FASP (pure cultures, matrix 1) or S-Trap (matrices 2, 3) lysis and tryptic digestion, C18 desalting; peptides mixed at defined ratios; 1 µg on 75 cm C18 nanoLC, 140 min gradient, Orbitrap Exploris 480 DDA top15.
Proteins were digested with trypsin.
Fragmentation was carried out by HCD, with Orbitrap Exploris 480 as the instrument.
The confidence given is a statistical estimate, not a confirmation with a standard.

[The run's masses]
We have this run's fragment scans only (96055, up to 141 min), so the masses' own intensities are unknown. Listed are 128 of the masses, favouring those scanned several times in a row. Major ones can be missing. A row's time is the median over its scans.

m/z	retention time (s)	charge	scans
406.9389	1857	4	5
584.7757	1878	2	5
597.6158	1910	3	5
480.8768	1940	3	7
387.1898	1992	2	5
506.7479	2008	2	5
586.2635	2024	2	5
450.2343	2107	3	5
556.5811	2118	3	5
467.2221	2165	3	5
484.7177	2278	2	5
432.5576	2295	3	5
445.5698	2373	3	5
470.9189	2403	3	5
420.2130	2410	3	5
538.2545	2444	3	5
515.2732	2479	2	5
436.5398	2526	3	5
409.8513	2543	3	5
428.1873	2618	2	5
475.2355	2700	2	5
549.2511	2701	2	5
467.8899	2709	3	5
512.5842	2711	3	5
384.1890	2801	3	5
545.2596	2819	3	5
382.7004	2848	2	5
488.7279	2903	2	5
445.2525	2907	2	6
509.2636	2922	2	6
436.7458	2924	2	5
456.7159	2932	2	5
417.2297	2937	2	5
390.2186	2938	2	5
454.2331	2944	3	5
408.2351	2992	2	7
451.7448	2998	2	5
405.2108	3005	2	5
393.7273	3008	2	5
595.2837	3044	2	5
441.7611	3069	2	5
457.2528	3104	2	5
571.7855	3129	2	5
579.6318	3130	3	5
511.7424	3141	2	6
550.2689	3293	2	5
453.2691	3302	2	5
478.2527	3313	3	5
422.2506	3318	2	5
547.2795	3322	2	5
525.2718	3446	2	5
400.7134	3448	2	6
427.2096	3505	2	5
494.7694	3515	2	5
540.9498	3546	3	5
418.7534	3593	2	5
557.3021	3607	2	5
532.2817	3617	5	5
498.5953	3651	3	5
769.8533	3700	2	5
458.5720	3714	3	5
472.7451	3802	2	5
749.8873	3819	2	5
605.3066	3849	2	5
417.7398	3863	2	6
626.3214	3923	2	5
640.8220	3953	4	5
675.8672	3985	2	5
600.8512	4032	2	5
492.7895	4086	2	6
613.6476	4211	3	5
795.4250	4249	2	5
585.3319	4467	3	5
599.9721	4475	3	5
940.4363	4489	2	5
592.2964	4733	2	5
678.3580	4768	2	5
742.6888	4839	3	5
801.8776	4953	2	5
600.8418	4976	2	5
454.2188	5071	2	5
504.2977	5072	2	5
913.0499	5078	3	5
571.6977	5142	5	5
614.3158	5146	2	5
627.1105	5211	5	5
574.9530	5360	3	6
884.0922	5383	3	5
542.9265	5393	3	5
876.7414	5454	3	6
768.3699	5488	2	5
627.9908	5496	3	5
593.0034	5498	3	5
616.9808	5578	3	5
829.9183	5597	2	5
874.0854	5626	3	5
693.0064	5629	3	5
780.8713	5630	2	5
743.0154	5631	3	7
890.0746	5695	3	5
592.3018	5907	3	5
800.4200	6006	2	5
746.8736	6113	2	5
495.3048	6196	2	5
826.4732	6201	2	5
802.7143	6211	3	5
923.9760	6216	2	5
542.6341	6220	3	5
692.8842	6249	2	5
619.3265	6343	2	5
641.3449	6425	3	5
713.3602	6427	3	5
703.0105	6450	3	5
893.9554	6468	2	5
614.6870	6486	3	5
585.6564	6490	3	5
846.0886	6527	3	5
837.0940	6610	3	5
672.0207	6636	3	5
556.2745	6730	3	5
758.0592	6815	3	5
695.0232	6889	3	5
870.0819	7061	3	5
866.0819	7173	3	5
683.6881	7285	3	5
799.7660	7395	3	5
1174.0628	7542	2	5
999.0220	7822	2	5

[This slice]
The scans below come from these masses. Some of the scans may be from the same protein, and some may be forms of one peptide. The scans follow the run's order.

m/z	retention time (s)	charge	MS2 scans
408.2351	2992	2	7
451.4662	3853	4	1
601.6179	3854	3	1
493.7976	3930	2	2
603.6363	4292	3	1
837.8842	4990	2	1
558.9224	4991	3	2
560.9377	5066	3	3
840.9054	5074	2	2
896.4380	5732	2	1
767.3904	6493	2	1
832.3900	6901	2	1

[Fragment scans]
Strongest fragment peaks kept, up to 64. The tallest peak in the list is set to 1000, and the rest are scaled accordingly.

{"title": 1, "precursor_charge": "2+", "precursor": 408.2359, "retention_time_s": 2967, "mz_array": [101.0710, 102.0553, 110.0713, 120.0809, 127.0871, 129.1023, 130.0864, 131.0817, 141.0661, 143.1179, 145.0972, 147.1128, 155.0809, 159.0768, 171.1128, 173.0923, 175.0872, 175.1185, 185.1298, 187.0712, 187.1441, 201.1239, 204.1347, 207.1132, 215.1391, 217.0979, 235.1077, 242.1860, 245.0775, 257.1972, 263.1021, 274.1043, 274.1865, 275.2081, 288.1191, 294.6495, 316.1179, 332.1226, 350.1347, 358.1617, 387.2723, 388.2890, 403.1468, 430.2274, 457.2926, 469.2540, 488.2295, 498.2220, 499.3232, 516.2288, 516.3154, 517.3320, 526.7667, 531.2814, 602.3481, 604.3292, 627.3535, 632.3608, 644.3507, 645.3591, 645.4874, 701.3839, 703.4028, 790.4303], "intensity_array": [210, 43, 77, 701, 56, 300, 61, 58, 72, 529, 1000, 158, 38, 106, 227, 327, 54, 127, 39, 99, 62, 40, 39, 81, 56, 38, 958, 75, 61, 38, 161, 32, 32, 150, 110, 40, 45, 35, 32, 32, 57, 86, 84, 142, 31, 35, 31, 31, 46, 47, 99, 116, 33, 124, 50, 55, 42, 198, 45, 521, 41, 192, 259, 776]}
Call: AVEELVR
Assignment confidence: firm, 98%
Peak assignments:
143.12 → a2
645.36 → y5
171.11 → b2
175.12 → y1
516.32 → y4
387.27 → y3
102.06 → imm. E
627.35 → y5-H2O
274.19 → y2
Probably co-isolated: TADFSADELKK/3 at m/z 408.87, with y1 147.11, b2 173.09, y2 275.21, b3 288.12, y3 388.29, y4 517.33, y5 632.36, y6 703.40, y7 790.43

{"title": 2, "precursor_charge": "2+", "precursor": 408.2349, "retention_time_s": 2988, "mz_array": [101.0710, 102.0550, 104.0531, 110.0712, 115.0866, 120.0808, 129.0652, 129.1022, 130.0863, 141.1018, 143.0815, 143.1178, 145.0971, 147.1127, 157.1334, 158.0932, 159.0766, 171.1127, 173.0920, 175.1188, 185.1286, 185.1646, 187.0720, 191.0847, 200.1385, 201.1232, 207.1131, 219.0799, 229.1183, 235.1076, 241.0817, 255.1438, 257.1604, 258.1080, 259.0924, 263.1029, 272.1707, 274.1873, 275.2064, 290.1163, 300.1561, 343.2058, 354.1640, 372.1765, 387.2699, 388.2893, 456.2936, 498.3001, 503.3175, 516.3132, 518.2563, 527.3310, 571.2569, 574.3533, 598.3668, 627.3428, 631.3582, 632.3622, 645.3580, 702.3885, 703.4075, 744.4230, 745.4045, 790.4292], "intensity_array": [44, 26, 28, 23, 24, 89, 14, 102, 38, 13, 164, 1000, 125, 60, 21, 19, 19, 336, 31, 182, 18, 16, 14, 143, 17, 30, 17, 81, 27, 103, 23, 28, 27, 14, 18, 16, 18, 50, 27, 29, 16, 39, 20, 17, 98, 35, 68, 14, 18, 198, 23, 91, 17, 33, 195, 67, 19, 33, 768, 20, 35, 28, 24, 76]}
Same precursor as scan 1 and at about the same time. Shared peaks include that scan's b2, y1, y2, y3, y4 and y5.
Call: AVEELVR
Assignment confidence: firm, 99%
Peak assignments:
143.12 → a2
645.36 → y5
171.11 → b2
516.31 → y4
175.12 → y1
387.27 → y3
627.34 → y5-H2O
274.19 → y2
201.12 → internal VE-CO
744.42 → y6
229.12 → internal VE
257.16 → y2-NH3
102.06 → imm. E
241.08 → internal EE-H2O
354.16 → internal EEL-H2O
158.09 → y1-NH3
259.09 → internal EE
372.18 → internal EEL
300.16 → b3
498.30 → y4-H2O

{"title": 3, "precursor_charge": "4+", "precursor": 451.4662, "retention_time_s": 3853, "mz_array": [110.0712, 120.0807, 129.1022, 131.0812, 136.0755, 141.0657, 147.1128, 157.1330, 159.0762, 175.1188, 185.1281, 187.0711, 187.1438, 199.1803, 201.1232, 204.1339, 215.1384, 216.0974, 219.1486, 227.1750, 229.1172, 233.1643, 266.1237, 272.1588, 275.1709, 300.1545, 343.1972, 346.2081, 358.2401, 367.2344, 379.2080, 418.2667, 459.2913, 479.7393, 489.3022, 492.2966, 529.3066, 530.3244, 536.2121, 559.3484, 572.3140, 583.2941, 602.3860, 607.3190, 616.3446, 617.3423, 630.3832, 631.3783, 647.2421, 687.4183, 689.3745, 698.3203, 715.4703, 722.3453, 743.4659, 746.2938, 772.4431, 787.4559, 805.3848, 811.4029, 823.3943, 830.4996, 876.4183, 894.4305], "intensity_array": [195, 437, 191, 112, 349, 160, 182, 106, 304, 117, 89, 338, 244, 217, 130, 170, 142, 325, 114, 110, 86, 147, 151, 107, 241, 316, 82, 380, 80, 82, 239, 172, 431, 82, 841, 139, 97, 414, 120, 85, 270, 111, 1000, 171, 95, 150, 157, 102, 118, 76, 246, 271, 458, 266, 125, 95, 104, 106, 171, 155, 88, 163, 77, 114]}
Call: KDC(cam)DQVVFLDAAEHR
Assignment confidence: good, 90%
Peak assignments:
120.08 → imm. F
698.32 → y6
110.07 → imm. H
811.40 → y7
647.24 → b5
175.12 → y1
583.29 → y5
479.74 → y8++
Probably co-isolated: HQLLDDTALAAGK/3 at m/z 451.58, with y1 147.11, y2 204.13, b2 266.12, y3 275.17, y4 346.21, b3 379.21, y5 459.29, y6 530.32, b5 607.32, y7 631.38, b6 722.35, b7 823.39, b8 894.43

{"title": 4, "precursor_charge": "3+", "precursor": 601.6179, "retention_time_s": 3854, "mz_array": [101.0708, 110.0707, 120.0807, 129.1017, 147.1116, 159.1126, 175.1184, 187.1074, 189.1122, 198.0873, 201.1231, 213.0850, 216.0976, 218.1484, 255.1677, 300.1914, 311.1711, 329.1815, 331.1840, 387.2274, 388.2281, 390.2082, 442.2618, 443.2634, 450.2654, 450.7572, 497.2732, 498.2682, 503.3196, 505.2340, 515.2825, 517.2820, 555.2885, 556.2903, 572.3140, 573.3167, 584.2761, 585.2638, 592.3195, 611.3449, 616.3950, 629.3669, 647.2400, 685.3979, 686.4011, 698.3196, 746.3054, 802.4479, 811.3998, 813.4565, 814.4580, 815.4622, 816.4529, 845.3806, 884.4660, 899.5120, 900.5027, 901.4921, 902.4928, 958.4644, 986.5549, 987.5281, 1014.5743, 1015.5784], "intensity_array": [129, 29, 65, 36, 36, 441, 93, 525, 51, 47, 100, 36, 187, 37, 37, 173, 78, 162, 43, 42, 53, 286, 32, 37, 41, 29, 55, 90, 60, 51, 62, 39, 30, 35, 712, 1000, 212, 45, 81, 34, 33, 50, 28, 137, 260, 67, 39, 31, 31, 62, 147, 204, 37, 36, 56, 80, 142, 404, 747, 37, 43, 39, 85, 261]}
Same neutral mass as scan 3, in a different charge state and at about the same time. The peaks in common include scan 3's b5, y1, y6 and y7.
Call: KDC(cam)DQVVFLDAAEHR
Assignment confidence: good, 90%
Peak assignments:
101.07 → imm. Q
175.12 → y1
698.32 → y6
120.08 → imm. F
746.31 → b6
958.46 → y8
845.38 → b7
811.40 → y7
110.07 → imm. H
647.24 → b5
Probably co-isolated: SVISQIPTAQR/2 at m/z 600.34, with b2 187.11, b3 300.19, b5 515.28, y5 572.31, y6 685.40, y7 813.46

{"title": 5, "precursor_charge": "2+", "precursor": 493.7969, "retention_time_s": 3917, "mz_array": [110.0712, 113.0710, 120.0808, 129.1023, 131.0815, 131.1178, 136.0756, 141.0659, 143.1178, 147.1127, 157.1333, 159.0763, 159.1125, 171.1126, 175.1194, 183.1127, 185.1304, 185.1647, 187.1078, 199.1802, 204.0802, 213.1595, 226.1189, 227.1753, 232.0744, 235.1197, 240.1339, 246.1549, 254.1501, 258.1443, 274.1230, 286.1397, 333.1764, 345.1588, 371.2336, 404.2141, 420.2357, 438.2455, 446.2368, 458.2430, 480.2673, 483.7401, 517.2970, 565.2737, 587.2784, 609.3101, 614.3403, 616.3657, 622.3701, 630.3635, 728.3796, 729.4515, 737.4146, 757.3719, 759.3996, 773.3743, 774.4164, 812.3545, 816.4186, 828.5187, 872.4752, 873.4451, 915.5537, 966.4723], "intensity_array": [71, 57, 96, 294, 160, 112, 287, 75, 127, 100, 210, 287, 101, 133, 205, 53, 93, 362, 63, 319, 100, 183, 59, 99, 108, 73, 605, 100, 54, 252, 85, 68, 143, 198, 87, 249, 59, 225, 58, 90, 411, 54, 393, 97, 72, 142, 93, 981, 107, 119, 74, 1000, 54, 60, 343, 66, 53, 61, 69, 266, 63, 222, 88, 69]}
Call: ASVIVLAGEK
Assignment confidence: firm, 99%
Peak assignments:
729.45 → y7
616.37 → y6
240.13 → b3-H2O
517.30 → y5
185.16 → internal VI-CO
129.10 → y1-H2O
159.08 → b2
828.52 → y8
258.14 → b3
404.21 → y4
157.13 → internal LA-CO
213.16 → internal VI
131.08 → a2
333.18 → y3
159.11 → internal SV-CO
147.11 → y1
185.13 → internal LA
915.55 → y9
141.07 → b2-H2O
187.11 → internal SV
Probably co-isolated: IC(cam)AILDGVYDNKEPHAR/4 at m/z 493.50, with y1 175.12, y2 246.15, b2 274.12, b3 345.16, b4 458.24, y4 480.27, y5 609.31, y8 966.47

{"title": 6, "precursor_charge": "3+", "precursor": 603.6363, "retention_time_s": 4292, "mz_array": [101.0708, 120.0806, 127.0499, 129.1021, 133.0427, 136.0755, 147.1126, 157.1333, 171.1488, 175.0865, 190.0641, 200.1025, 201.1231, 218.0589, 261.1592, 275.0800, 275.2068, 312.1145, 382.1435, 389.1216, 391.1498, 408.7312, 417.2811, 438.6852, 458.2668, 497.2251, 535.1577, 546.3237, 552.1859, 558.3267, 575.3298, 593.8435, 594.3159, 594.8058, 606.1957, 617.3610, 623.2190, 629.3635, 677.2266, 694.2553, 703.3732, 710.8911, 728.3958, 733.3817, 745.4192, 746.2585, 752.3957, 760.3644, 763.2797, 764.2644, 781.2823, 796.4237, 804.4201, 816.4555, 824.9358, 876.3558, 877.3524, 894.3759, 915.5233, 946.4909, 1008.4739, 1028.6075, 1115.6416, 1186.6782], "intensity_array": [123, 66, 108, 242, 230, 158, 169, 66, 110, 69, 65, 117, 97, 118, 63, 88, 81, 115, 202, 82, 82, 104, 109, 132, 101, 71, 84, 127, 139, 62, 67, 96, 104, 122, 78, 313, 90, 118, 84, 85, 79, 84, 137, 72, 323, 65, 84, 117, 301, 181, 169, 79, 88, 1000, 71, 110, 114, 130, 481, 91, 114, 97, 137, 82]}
Call: C(cam)GGNYAASLVAQAEAAKK
Assignment confidence: firm, 99%
Peak assignments:
816.46 → y8
915.52 → y9
745.42 → y7
617.36 → y6
763.28 → b8-H2O
129.10 → y1-H2O
133.04 → a1
764.26 → b8-NH3
147.11 → y1
136.08 → imm. Y
552.19 → b5
728.40 → y7-NH3
1115.64 → y11
894.38 → b9
546.32 → y5
101.07 → imm. Q
629.36 → y13++
218.06 → b2
200.10 → internal AQ
877.35 → b9-NH3
417.28 → y4
408.73 → y8++
458.27 → y9++
1028.61 → y10
201.12 → internal SL
593.84 → y12++
623.22 → b6
275.08 → b3
694.26 → b7
710.89 → y14++
535.16 → b5-NH3
677.23 → b7-NH3
389.12 → b4
1186.68 → y12
275.21 → y2
796.42 → y16++
606.20 → b6-NH3
824.94 → y17++
190.06 → a2
558.33 → y11++

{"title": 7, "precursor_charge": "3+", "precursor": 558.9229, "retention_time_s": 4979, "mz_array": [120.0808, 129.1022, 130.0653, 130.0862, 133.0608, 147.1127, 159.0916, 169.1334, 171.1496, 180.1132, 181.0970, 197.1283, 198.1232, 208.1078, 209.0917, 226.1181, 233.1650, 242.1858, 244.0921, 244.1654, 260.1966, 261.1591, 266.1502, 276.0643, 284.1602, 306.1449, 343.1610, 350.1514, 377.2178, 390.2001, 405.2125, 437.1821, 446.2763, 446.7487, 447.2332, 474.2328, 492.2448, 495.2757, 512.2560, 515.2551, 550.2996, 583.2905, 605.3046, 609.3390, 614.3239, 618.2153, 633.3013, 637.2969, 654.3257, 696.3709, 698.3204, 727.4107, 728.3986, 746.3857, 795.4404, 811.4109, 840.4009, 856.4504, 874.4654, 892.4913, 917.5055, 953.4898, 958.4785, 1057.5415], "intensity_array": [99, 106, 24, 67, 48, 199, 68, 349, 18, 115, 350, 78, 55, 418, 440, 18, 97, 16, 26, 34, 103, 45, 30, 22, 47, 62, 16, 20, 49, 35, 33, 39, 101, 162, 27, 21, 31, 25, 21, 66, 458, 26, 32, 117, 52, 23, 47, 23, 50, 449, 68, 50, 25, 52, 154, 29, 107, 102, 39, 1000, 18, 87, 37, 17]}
Compared with scan 4, this peptide measures about 128.09 Da lighter. Recurring here: that scan's y6, y7 and y8. Moved by the same mass: scan 4's b6 to 618.22 (b5 here).
Call: DC(cam)DQVVFLDAAEHR
Assignment confidence: good, 90%
Peak assignments:
120.08 → imm. F
698.32 → y6
958.48 → y8
811.41 → y7
583.29 → y5
618.22 → b5
276.06 → b2
512.26 → y4
1057.54 → y9
Probably co-isolated: QPPVSYWLK/2 at m/z 559.31, with y1 147.11, b2 226.12, y2 260.20, y3 446.28, y4 609.34, y5 696.37, y6 795.44, y7 892.49

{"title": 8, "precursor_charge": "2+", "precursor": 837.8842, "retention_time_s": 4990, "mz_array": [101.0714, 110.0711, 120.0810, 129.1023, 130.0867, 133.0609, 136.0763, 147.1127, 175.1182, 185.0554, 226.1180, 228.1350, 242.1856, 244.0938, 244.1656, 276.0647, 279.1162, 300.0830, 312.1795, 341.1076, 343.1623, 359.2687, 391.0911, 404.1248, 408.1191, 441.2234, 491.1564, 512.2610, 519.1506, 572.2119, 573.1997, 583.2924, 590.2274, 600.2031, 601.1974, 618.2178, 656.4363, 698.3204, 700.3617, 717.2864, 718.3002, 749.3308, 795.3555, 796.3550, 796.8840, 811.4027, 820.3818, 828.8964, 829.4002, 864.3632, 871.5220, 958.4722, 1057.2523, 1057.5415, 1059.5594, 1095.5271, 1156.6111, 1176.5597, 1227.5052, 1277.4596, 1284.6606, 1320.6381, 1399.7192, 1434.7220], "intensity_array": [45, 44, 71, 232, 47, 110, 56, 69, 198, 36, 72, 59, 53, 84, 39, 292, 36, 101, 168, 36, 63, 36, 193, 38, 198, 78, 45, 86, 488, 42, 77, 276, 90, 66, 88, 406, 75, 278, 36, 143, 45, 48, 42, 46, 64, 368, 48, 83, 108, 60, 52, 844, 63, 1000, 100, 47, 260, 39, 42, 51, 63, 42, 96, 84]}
Same neutral mass as scan 7, at another charge and at about the same time. Recurring here: scan 7's b2, b5, y4, y5, y6, y7, y8 and y9.
Call: DC(cam)DQVVFLDAAEHR
Assignment confidence: firm, 99%
Peak assignments:
1057.54 → y9
958.47 → y8
519.15 → b4
618.22 → b5
811.40 → y7
276.06 → b2
698.32 → y6
583.29 → y5
1156.61 → y10
175.12 → y1
391.09 → b3
312.18 → y2
717.29 → b6
1399.72 → y12
590.23 → a5
601.20 → b5-NH3
512.26 → y4
244.09 → internal DQ
441.22 → y3
120.08 → imm. F
600.20 → b5-H2O
1284.66 → y11
343.16 → internal DQV
864.36 → b7
228.14 → internal QV
491.16 → a4
101.07 → imm. Q
110.07 → imm. H
404.12 → internal C(cam)DQ
700.36 → y12++

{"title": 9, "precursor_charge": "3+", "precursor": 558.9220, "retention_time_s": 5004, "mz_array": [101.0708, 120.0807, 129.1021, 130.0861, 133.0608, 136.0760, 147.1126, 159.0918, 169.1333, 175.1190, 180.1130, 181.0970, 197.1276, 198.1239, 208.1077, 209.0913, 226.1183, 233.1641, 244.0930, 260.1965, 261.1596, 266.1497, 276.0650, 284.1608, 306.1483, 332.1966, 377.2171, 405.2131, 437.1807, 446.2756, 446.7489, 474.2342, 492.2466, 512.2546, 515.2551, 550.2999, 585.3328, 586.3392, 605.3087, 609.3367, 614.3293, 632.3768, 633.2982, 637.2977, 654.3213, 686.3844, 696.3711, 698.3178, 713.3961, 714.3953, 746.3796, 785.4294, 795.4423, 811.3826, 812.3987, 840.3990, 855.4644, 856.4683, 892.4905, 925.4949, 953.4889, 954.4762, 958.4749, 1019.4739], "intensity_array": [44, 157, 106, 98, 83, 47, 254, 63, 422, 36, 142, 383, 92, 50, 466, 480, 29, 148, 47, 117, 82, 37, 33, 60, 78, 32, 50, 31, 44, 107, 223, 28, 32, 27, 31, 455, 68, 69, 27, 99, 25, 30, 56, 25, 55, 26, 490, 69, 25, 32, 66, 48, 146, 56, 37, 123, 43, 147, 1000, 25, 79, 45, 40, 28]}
Same precursor as scan 7 and at about the same time. The peaks in common include scan 7's b2, y4, y6 and y8.
Call: DC(cam)DQVVFLDAAEHR
Assignment confidence: tentative, 60%
Other candidates: something else [tentative, 40%]
Peak assignments:
120.08 → imm. F
698.32 → y6
101.07 → imm. Q
958.47 → y8
175.12 → y1
276.07 → b2
512.25 → y4
Probably co-isolated: QPPVSYWLK/2 at m/z 559.31, with y1 147.11, b2 226.12, y2 260.20, y3 446.28, y4 609.34, y5 696.37, y6 795.44, y7 892.49

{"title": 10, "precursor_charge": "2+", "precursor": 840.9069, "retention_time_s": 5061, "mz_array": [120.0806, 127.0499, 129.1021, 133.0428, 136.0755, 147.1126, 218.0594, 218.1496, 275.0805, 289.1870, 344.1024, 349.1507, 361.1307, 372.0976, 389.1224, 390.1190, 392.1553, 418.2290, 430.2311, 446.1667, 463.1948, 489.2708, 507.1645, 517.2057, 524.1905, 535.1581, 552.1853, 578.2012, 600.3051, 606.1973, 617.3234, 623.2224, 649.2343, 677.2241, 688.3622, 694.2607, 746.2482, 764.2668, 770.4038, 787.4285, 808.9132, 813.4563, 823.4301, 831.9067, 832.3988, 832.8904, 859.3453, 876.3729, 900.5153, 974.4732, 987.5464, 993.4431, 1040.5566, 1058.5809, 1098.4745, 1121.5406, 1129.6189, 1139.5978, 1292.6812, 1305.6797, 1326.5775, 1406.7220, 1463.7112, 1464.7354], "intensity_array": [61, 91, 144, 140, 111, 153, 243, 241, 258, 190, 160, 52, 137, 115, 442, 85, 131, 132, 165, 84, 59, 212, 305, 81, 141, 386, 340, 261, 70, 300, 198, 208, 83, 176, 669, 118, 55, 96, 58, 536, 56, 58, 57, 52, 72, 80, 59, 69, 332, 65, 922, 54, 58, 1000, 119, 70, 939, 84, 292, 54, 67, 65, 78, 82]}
Against scan 6, the neutral mass is about 128.09 Da lighter. Shared peaks include that scan's b2, b3, b4, b5, b6, b7 and y1. Moved by the same mass: that scan's y4 to 289.19 (y3 here), y5 to 418.23 (y4 here), y6 to 489.27 (y5 here), y7 to 617.32 (y6 here), y8 to 688.36 (y7 here).
Call: C(cam)GGNYAASLVAQAEAAK
Assignment confidence: firm, 99%
Peak assignments:
1058.58 → y11
1129.62 → y12
987.55 → y10
688.36 → y7
787.43 → y8
389.12 → b4
535.16 → b5-NH3
552.19 → b5
900.52 → y9
606.20 → b6-NH3
1292.68 → y13
275.08 → b3
218.06 → b2
218.15 → y2
489.27 → y5
623.22 → b6
617.32 → y6
289.19 → y3
147.11 → y1
129.10 → y1-H2O
524.19 → a5
133.04 → a1
361.13 → a4
418.23 → y4
392.16 → internal GGNY
694.26 → b7
372.10 → b4-NH3
136.08 → imm. Y
764.27 → b8-NH3
876.37 → b9-H2O
1406.72 → y14
770.40 → y8-NH3
993.44 → b10
349.15 → internal NYA

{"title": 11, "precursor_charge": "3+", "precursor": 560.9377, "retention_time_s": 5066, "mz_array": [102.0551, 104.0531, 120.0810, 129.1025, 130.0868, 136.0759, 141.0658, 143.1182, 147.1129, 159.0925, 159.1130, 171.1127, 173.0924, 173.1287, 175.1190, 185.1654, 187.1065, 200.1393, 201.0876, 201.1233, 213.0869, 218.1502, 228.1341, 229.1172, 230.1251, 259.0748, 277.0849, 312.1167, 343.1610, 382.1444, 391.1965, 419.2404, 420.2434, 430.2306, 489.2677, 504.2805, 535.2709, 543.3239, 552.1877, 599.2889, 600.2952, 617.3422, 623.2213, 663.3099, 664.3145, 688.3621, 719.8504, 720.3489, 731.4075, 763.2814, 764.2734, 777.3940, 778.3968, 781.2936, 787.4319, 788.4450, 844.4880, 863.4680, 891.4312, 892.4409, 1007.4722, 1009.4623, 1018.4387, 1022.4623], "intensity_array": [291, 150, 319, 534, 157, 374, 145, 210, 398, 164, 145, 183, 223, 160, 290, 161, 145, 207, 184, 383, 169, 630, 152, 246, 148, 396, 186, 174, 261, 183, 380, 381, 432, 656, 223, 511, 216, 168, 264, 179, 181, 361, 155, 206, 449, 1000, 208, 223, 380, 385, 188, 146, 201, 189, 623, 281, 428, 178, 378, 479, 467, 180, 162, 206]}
The same neutral mass as scan 10, in a different charge state and at about the same time. Recurring here: that scan's b5, b6, y1, y2, y5, y7 and y8.
Call: C(cam)GGNYAASLVAQAEAAK
Assignment confidence: firm, 99%
Peak assignments:
688.36 → y7
218.15 → y2
787.43 → y8
129.10 → y1-H2O
147.11 → y1
763.28 → b8-H2O
201.12 → y2-NH3
136.08 → imm. Y
102.06 → imm. E
552.19 → b5
343.16 → internal AEAA
489.27 → y5
200.14 → y2-H2O
781.29 → b8
764.27 → b8-NH3
600.30 → y6-NH3
130.09 → y1-NH3
623.22 → b6

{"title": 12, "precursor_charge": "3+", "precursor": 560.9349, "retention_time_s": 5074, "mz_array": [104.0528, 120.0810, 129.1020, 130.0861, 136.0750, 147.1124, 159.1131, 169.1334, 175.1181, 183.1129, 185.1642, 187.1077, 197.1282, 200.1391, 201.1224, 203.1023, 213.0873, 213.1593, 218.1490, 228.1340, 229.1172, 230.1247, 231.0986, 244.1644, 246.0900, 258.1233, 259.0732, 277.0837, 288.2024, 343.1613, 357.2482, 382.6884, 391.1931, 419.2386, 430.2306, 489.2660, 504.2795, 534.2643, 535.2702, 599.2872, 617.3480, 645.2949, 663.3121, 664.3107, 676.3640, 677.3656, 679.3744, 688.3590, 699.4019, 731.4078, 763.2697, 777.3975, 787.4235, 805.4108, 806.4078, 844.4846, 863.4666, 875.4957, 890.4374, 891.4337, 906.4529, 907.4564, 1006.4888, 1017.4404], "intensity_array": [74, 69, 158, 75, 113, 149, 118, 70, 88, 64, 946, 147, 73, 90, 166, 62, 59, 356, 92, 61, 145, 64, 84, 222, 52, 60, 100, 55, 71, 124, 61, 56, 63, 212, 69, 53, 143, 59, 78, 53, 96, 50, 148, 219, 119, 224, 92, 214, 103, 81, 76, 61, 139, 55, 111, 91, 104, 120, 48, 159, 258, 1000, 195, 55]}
The same precursor as scan 11 and at about the same time. Recurring here: scan 11's y1, y2, y5, y7 and y8.
Call: C(cam)GGNYAASLVAQAEAAK
Assignment confidence: good, 90%
Peak assignments:
688.36 → y7
201.12 → y2-NH3
129.10 → y1-H2O
147.11 → y1
787.42 → y8
136.08 → imm. Y
218.15 → y2
200.14 → y2-H2O
130.09 → y1-NH3
489.27 → y5
Probably co-isolated: LDNLEDPFR/2 at m/z 559.78, with y1 175.12, b2 229.12, b3 343.16, y3 419.24, y4 534.26, y7 890.44

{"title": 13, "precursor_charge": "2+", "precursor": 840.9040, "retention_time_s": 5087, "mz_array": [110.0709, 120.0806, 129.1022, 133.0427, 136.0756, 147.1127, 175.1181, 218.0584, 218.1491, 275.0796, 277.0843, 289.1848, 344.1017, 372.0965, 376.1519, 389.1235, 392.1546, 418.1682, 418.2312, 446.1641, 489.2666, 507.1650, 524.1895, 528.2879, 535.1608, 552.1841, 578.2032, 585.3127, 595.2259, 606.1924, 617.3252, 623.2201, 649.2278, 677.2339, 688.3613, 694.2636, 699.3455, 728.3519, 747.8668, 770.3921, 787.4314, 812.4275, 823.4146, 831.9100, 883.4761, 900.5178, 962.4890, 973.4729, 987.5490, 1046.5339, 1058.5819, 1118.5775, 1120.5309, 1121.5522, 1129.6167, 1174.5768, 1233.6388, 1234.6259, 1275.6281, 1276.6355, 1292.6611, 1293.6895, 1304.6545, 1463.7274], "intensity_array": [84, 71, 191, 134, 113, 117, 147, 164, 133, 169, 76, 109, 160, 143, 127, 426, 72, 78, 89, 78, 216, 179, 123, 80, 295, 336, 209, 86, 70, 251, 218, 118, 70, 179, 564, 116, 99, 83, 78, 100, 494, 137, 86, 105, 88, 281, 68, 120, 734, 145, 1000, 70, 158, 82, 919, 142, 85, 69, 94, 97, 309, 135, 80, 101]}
Same neutral mass as scan 11, at another charge and at about the same time. The peaks in common include that scan's b5, b6, y1, y2, y5, y7 and y8.
Call: C(cam)GGNYAASLVAQAEAAK
Assignment confidence: firm, 99%
Peak assignments:
1058.58 → y11
1129.62 → y12
987.55 → y10
688.36 → y7
787.43 → y8
389.12 → b4
552.18 → b5
1292.66 → y13
535.16 → b5-NH3
900.52 → y9
606.19 → b6-NH3
617.33 → y6
489.27 → y5
129.10 → y1-H2O
677.23 → b7-NH3
275.08 → b3
218.06 → b2
372.10 → b4-NH3
133.04 → a1
218.15 → y2
524.19 → a5
623.22 → b6
147.11 → y1
694.26 → b7
136.08 → imm. Y
289.18 → y3
831.91 → precursor-H2O++
1463.73 → y15
770.39 → y8-NH3
418.23 → y4
883.48 → y9-NH3
392.15 → internal GGNY
595.23 → a6

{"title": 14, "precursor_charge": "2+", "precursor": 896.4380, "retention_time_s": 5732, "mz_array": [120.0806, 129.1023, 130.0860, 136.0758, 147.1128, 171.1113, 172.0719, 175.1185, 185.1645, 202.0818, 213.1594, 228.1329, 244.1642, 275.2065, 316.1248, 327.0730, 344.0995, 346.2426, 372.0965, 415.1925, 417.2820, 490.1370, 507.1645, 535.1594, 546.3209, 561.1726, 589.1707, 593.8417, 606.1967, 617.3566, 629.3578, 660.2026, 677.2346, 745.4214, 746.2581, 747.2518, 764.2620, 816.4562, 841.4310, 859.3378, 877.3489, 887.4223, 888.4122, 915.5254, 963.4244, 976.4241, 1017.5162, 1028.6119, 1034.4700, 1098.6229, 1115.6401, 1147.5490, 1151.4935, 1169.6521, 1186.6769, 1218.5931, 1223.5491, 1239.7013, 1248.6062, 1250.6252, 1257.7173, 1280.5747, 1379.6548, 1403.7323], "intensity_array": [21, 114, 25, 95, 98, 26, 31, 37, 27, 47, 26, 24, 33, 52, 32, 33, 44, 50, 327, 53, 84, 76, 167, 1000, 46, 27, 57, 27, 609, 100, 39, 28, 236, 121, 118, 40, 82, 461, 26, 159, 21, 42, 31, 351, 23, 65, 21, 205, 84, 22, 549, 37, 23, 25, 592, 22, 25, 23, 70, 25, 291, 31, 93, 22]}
Relative to scan 6, this peptide measures about 17.03 Da lighter. Recurring here: that scan's y7, y8, y9, y10, y11, y12, y12++ and y13++. Moved by the same mass: that scan's b4 to 372.10, b5 to 535.16, b6 to 606.20, b7 to 677.23, b9 to 877.35.
Call: C(pyrocam)GGNYAASLVAQAEAAKK
Assignment confidence: fair, 70%
Other candidates: something else [speculative, 30%]
Peak assignments:
535.16 → b5
606.20 → b6
1186.68 → y12
1115.64 → y11
816.46 → y8
915.53 → y9
372.10 → b4
1257.72 → y13
677.23 → b7
1028.61 → y10
507.16 → a5
859.34 → b9-H2O
745.42 → y7
746.26 → b8-H2O
129.10 → y1-H2O
617.36 → y6
147.11 → y1
136.08 → imm. Y
417.28 → y4
764.26 → b8
976.42 → b10
589.17 → b6-NH3
275.21 → y2
346.24 → y3
546.32 → y5
344.10 → a4
887.42 → precursor-H2O++
629.36 → y13++
172.07 → internal GN
660.20 → b7-NH3
185.16 → internal LV-CO
593.84 → y12++
213.16 → internal LV
171.11 → internal VA
1169.65 → y12-NH3
130.09 → y1-NH3
1239.70 → y13-H2O
1098.62 → y11-NH3
877.35 → b9

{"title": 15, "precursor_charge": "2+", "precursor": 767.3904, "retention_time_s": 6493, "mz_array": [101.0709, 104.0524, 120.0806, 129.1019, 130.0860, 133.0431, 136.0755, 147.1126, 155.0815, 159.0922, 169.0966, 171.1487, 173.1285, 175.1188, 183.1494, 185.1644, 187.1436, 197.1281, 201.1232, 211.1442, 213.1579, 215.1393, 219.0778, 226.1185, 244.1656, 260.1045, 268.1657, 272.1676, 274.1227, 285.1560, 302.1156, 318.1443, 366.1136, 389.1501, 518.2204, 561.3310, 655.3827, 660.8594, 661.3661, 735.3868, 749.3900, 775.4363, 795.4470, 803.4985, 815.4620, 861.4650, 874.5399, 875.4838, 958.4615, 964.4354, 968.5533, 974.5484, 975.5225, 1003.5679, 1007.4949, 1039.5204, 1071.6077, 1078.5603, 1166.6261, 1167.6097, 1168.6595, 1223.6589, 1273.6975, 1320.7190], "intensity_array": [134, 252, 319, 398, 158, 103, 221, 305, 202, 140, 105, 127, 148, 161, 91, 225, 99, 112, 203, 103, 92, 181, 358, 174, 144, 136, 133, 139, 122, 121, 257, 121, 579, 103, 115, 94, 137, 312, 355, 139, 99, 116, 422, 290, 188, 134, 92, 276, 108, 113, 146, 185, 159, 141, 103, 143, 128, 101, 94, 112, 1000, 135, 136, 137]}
Call: M(ox)AM(ox)PPVPEELFLK
Assignment confidence: firm, 99%
Peak assignments:
1168.66 → y10
366.11 → b3
129.10 → y1-H2O
219.08 → b2
120.08 → imm. F
147.11 → y1
875.48 → y7
302.12 → b3-CH4SO
104.05 → imm. M
155.08 → b2-CH4SO
974.55 → y8
130.09 → y1-NH3
735.39 → precursor-CH4SO++
1071.61 → y9

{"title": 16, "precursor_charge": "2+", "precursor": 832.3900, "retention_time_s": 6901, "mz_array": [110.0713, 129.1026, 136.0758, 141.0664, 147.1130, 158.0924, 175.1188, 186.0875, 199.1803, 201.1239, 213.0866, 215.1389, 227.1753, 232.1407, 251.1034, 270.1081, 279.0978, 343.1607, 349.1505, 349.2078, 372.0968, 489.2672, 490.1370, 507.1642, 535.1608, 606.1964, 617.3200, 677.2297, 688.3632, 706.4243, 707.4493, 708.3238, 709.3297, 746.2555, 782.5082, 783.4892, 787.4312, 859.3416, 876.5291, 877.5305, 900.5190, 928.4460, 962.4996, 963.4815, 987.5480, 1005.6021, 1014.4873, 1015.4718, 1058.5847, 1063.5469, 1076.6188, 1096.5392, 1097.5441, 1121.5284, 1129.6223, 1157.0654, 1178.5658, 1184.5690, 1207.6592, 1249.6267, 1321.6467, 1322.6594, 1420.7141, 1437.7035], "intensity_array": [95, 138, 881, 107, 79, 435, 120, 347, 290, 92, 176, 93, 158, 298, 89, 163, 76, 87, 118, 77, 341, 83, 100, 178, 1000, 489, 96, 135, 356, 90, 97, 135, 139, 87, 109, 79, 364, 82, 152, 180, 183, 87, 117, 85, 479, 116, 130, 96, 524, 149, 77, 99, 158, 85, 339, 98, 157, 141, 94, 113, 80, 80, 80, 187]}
Compared with scan 12, this peptide measures about 17.02 Da lighter. Shared peaks include that scan's y1, y5, y7 and y8.
Call: C(cam)GGN(-nh3)YAASLVAQAEAAK
Assignment confidence: fair, 70%
Other candidates: something else [speculative, 30%]
Peak assignments:
535.16 → b5
136.08 → imm. Y
1058.58 → y11
606.20 → b6
987.55 → y10
787.43 → y8
688.36 → y7
372.10 → b4
1129.62 → y12
900.52 → y9
507.16 → a5
129.10 → y1-H2O
677.23 → b7
617.32 → y6
201.12 → y2-NH3
343.16 → internal AEAA
746.26 → b8-H2O
489.27 → y5
859.34 → b9-H2O
147.11 → y1

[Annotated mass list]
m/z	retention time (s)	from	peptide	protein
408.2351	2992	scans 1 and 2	AVEELVR	ilvE1
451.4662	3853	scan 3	KDC(cam)DQVVFLDAAEHR	ilvE1
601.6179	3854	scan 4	KDC(cam)DQVVFLDAAEHR	ilvE1
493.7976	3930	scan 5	ASVIVLAGEK	ilvE1
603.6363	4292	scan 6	C(cam)GGNYAASLVAQAEAAKK	ilvE1
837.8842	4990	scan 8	DC(cam)DQVVFLDAAEHR	ilvE1
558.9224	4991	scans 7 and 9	DC(cam)DQVVFLDAAEHR	ilvE1
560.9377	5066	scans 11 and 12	C(cam)GGNYAASLVAQAEAAK	ilvE1
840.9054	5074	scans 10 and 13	C(cam)GGNYAASLVAQAEAAK	ilvE1
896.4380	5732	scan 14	C(pyrocam)GGNYAASLVAQAEAAKK (uncertain)	ilvE1, if the peptide is right
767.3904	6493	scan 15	M(ox)AM(ox)PPVPEELFLK	ilvE1
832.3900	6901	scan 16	C(cam)GGN(-nh3)YAASLVAQAEAAK (uncertain)	ilvE1, if the peptide is right

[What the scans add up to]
- Scans 1, 2, 3, 4, 5, 6, 7, 8, 10, 11, 12, 13 and 15: 7 peptides of Branched-chain-amino-acid aminotransferase (ilvE1, Q1MED9, Rhizobium johnstonii). These scans cover residues 114-133, 208-239 and 274-283 of its 369 residues. Scans 9, 14 and 16 may belong here too.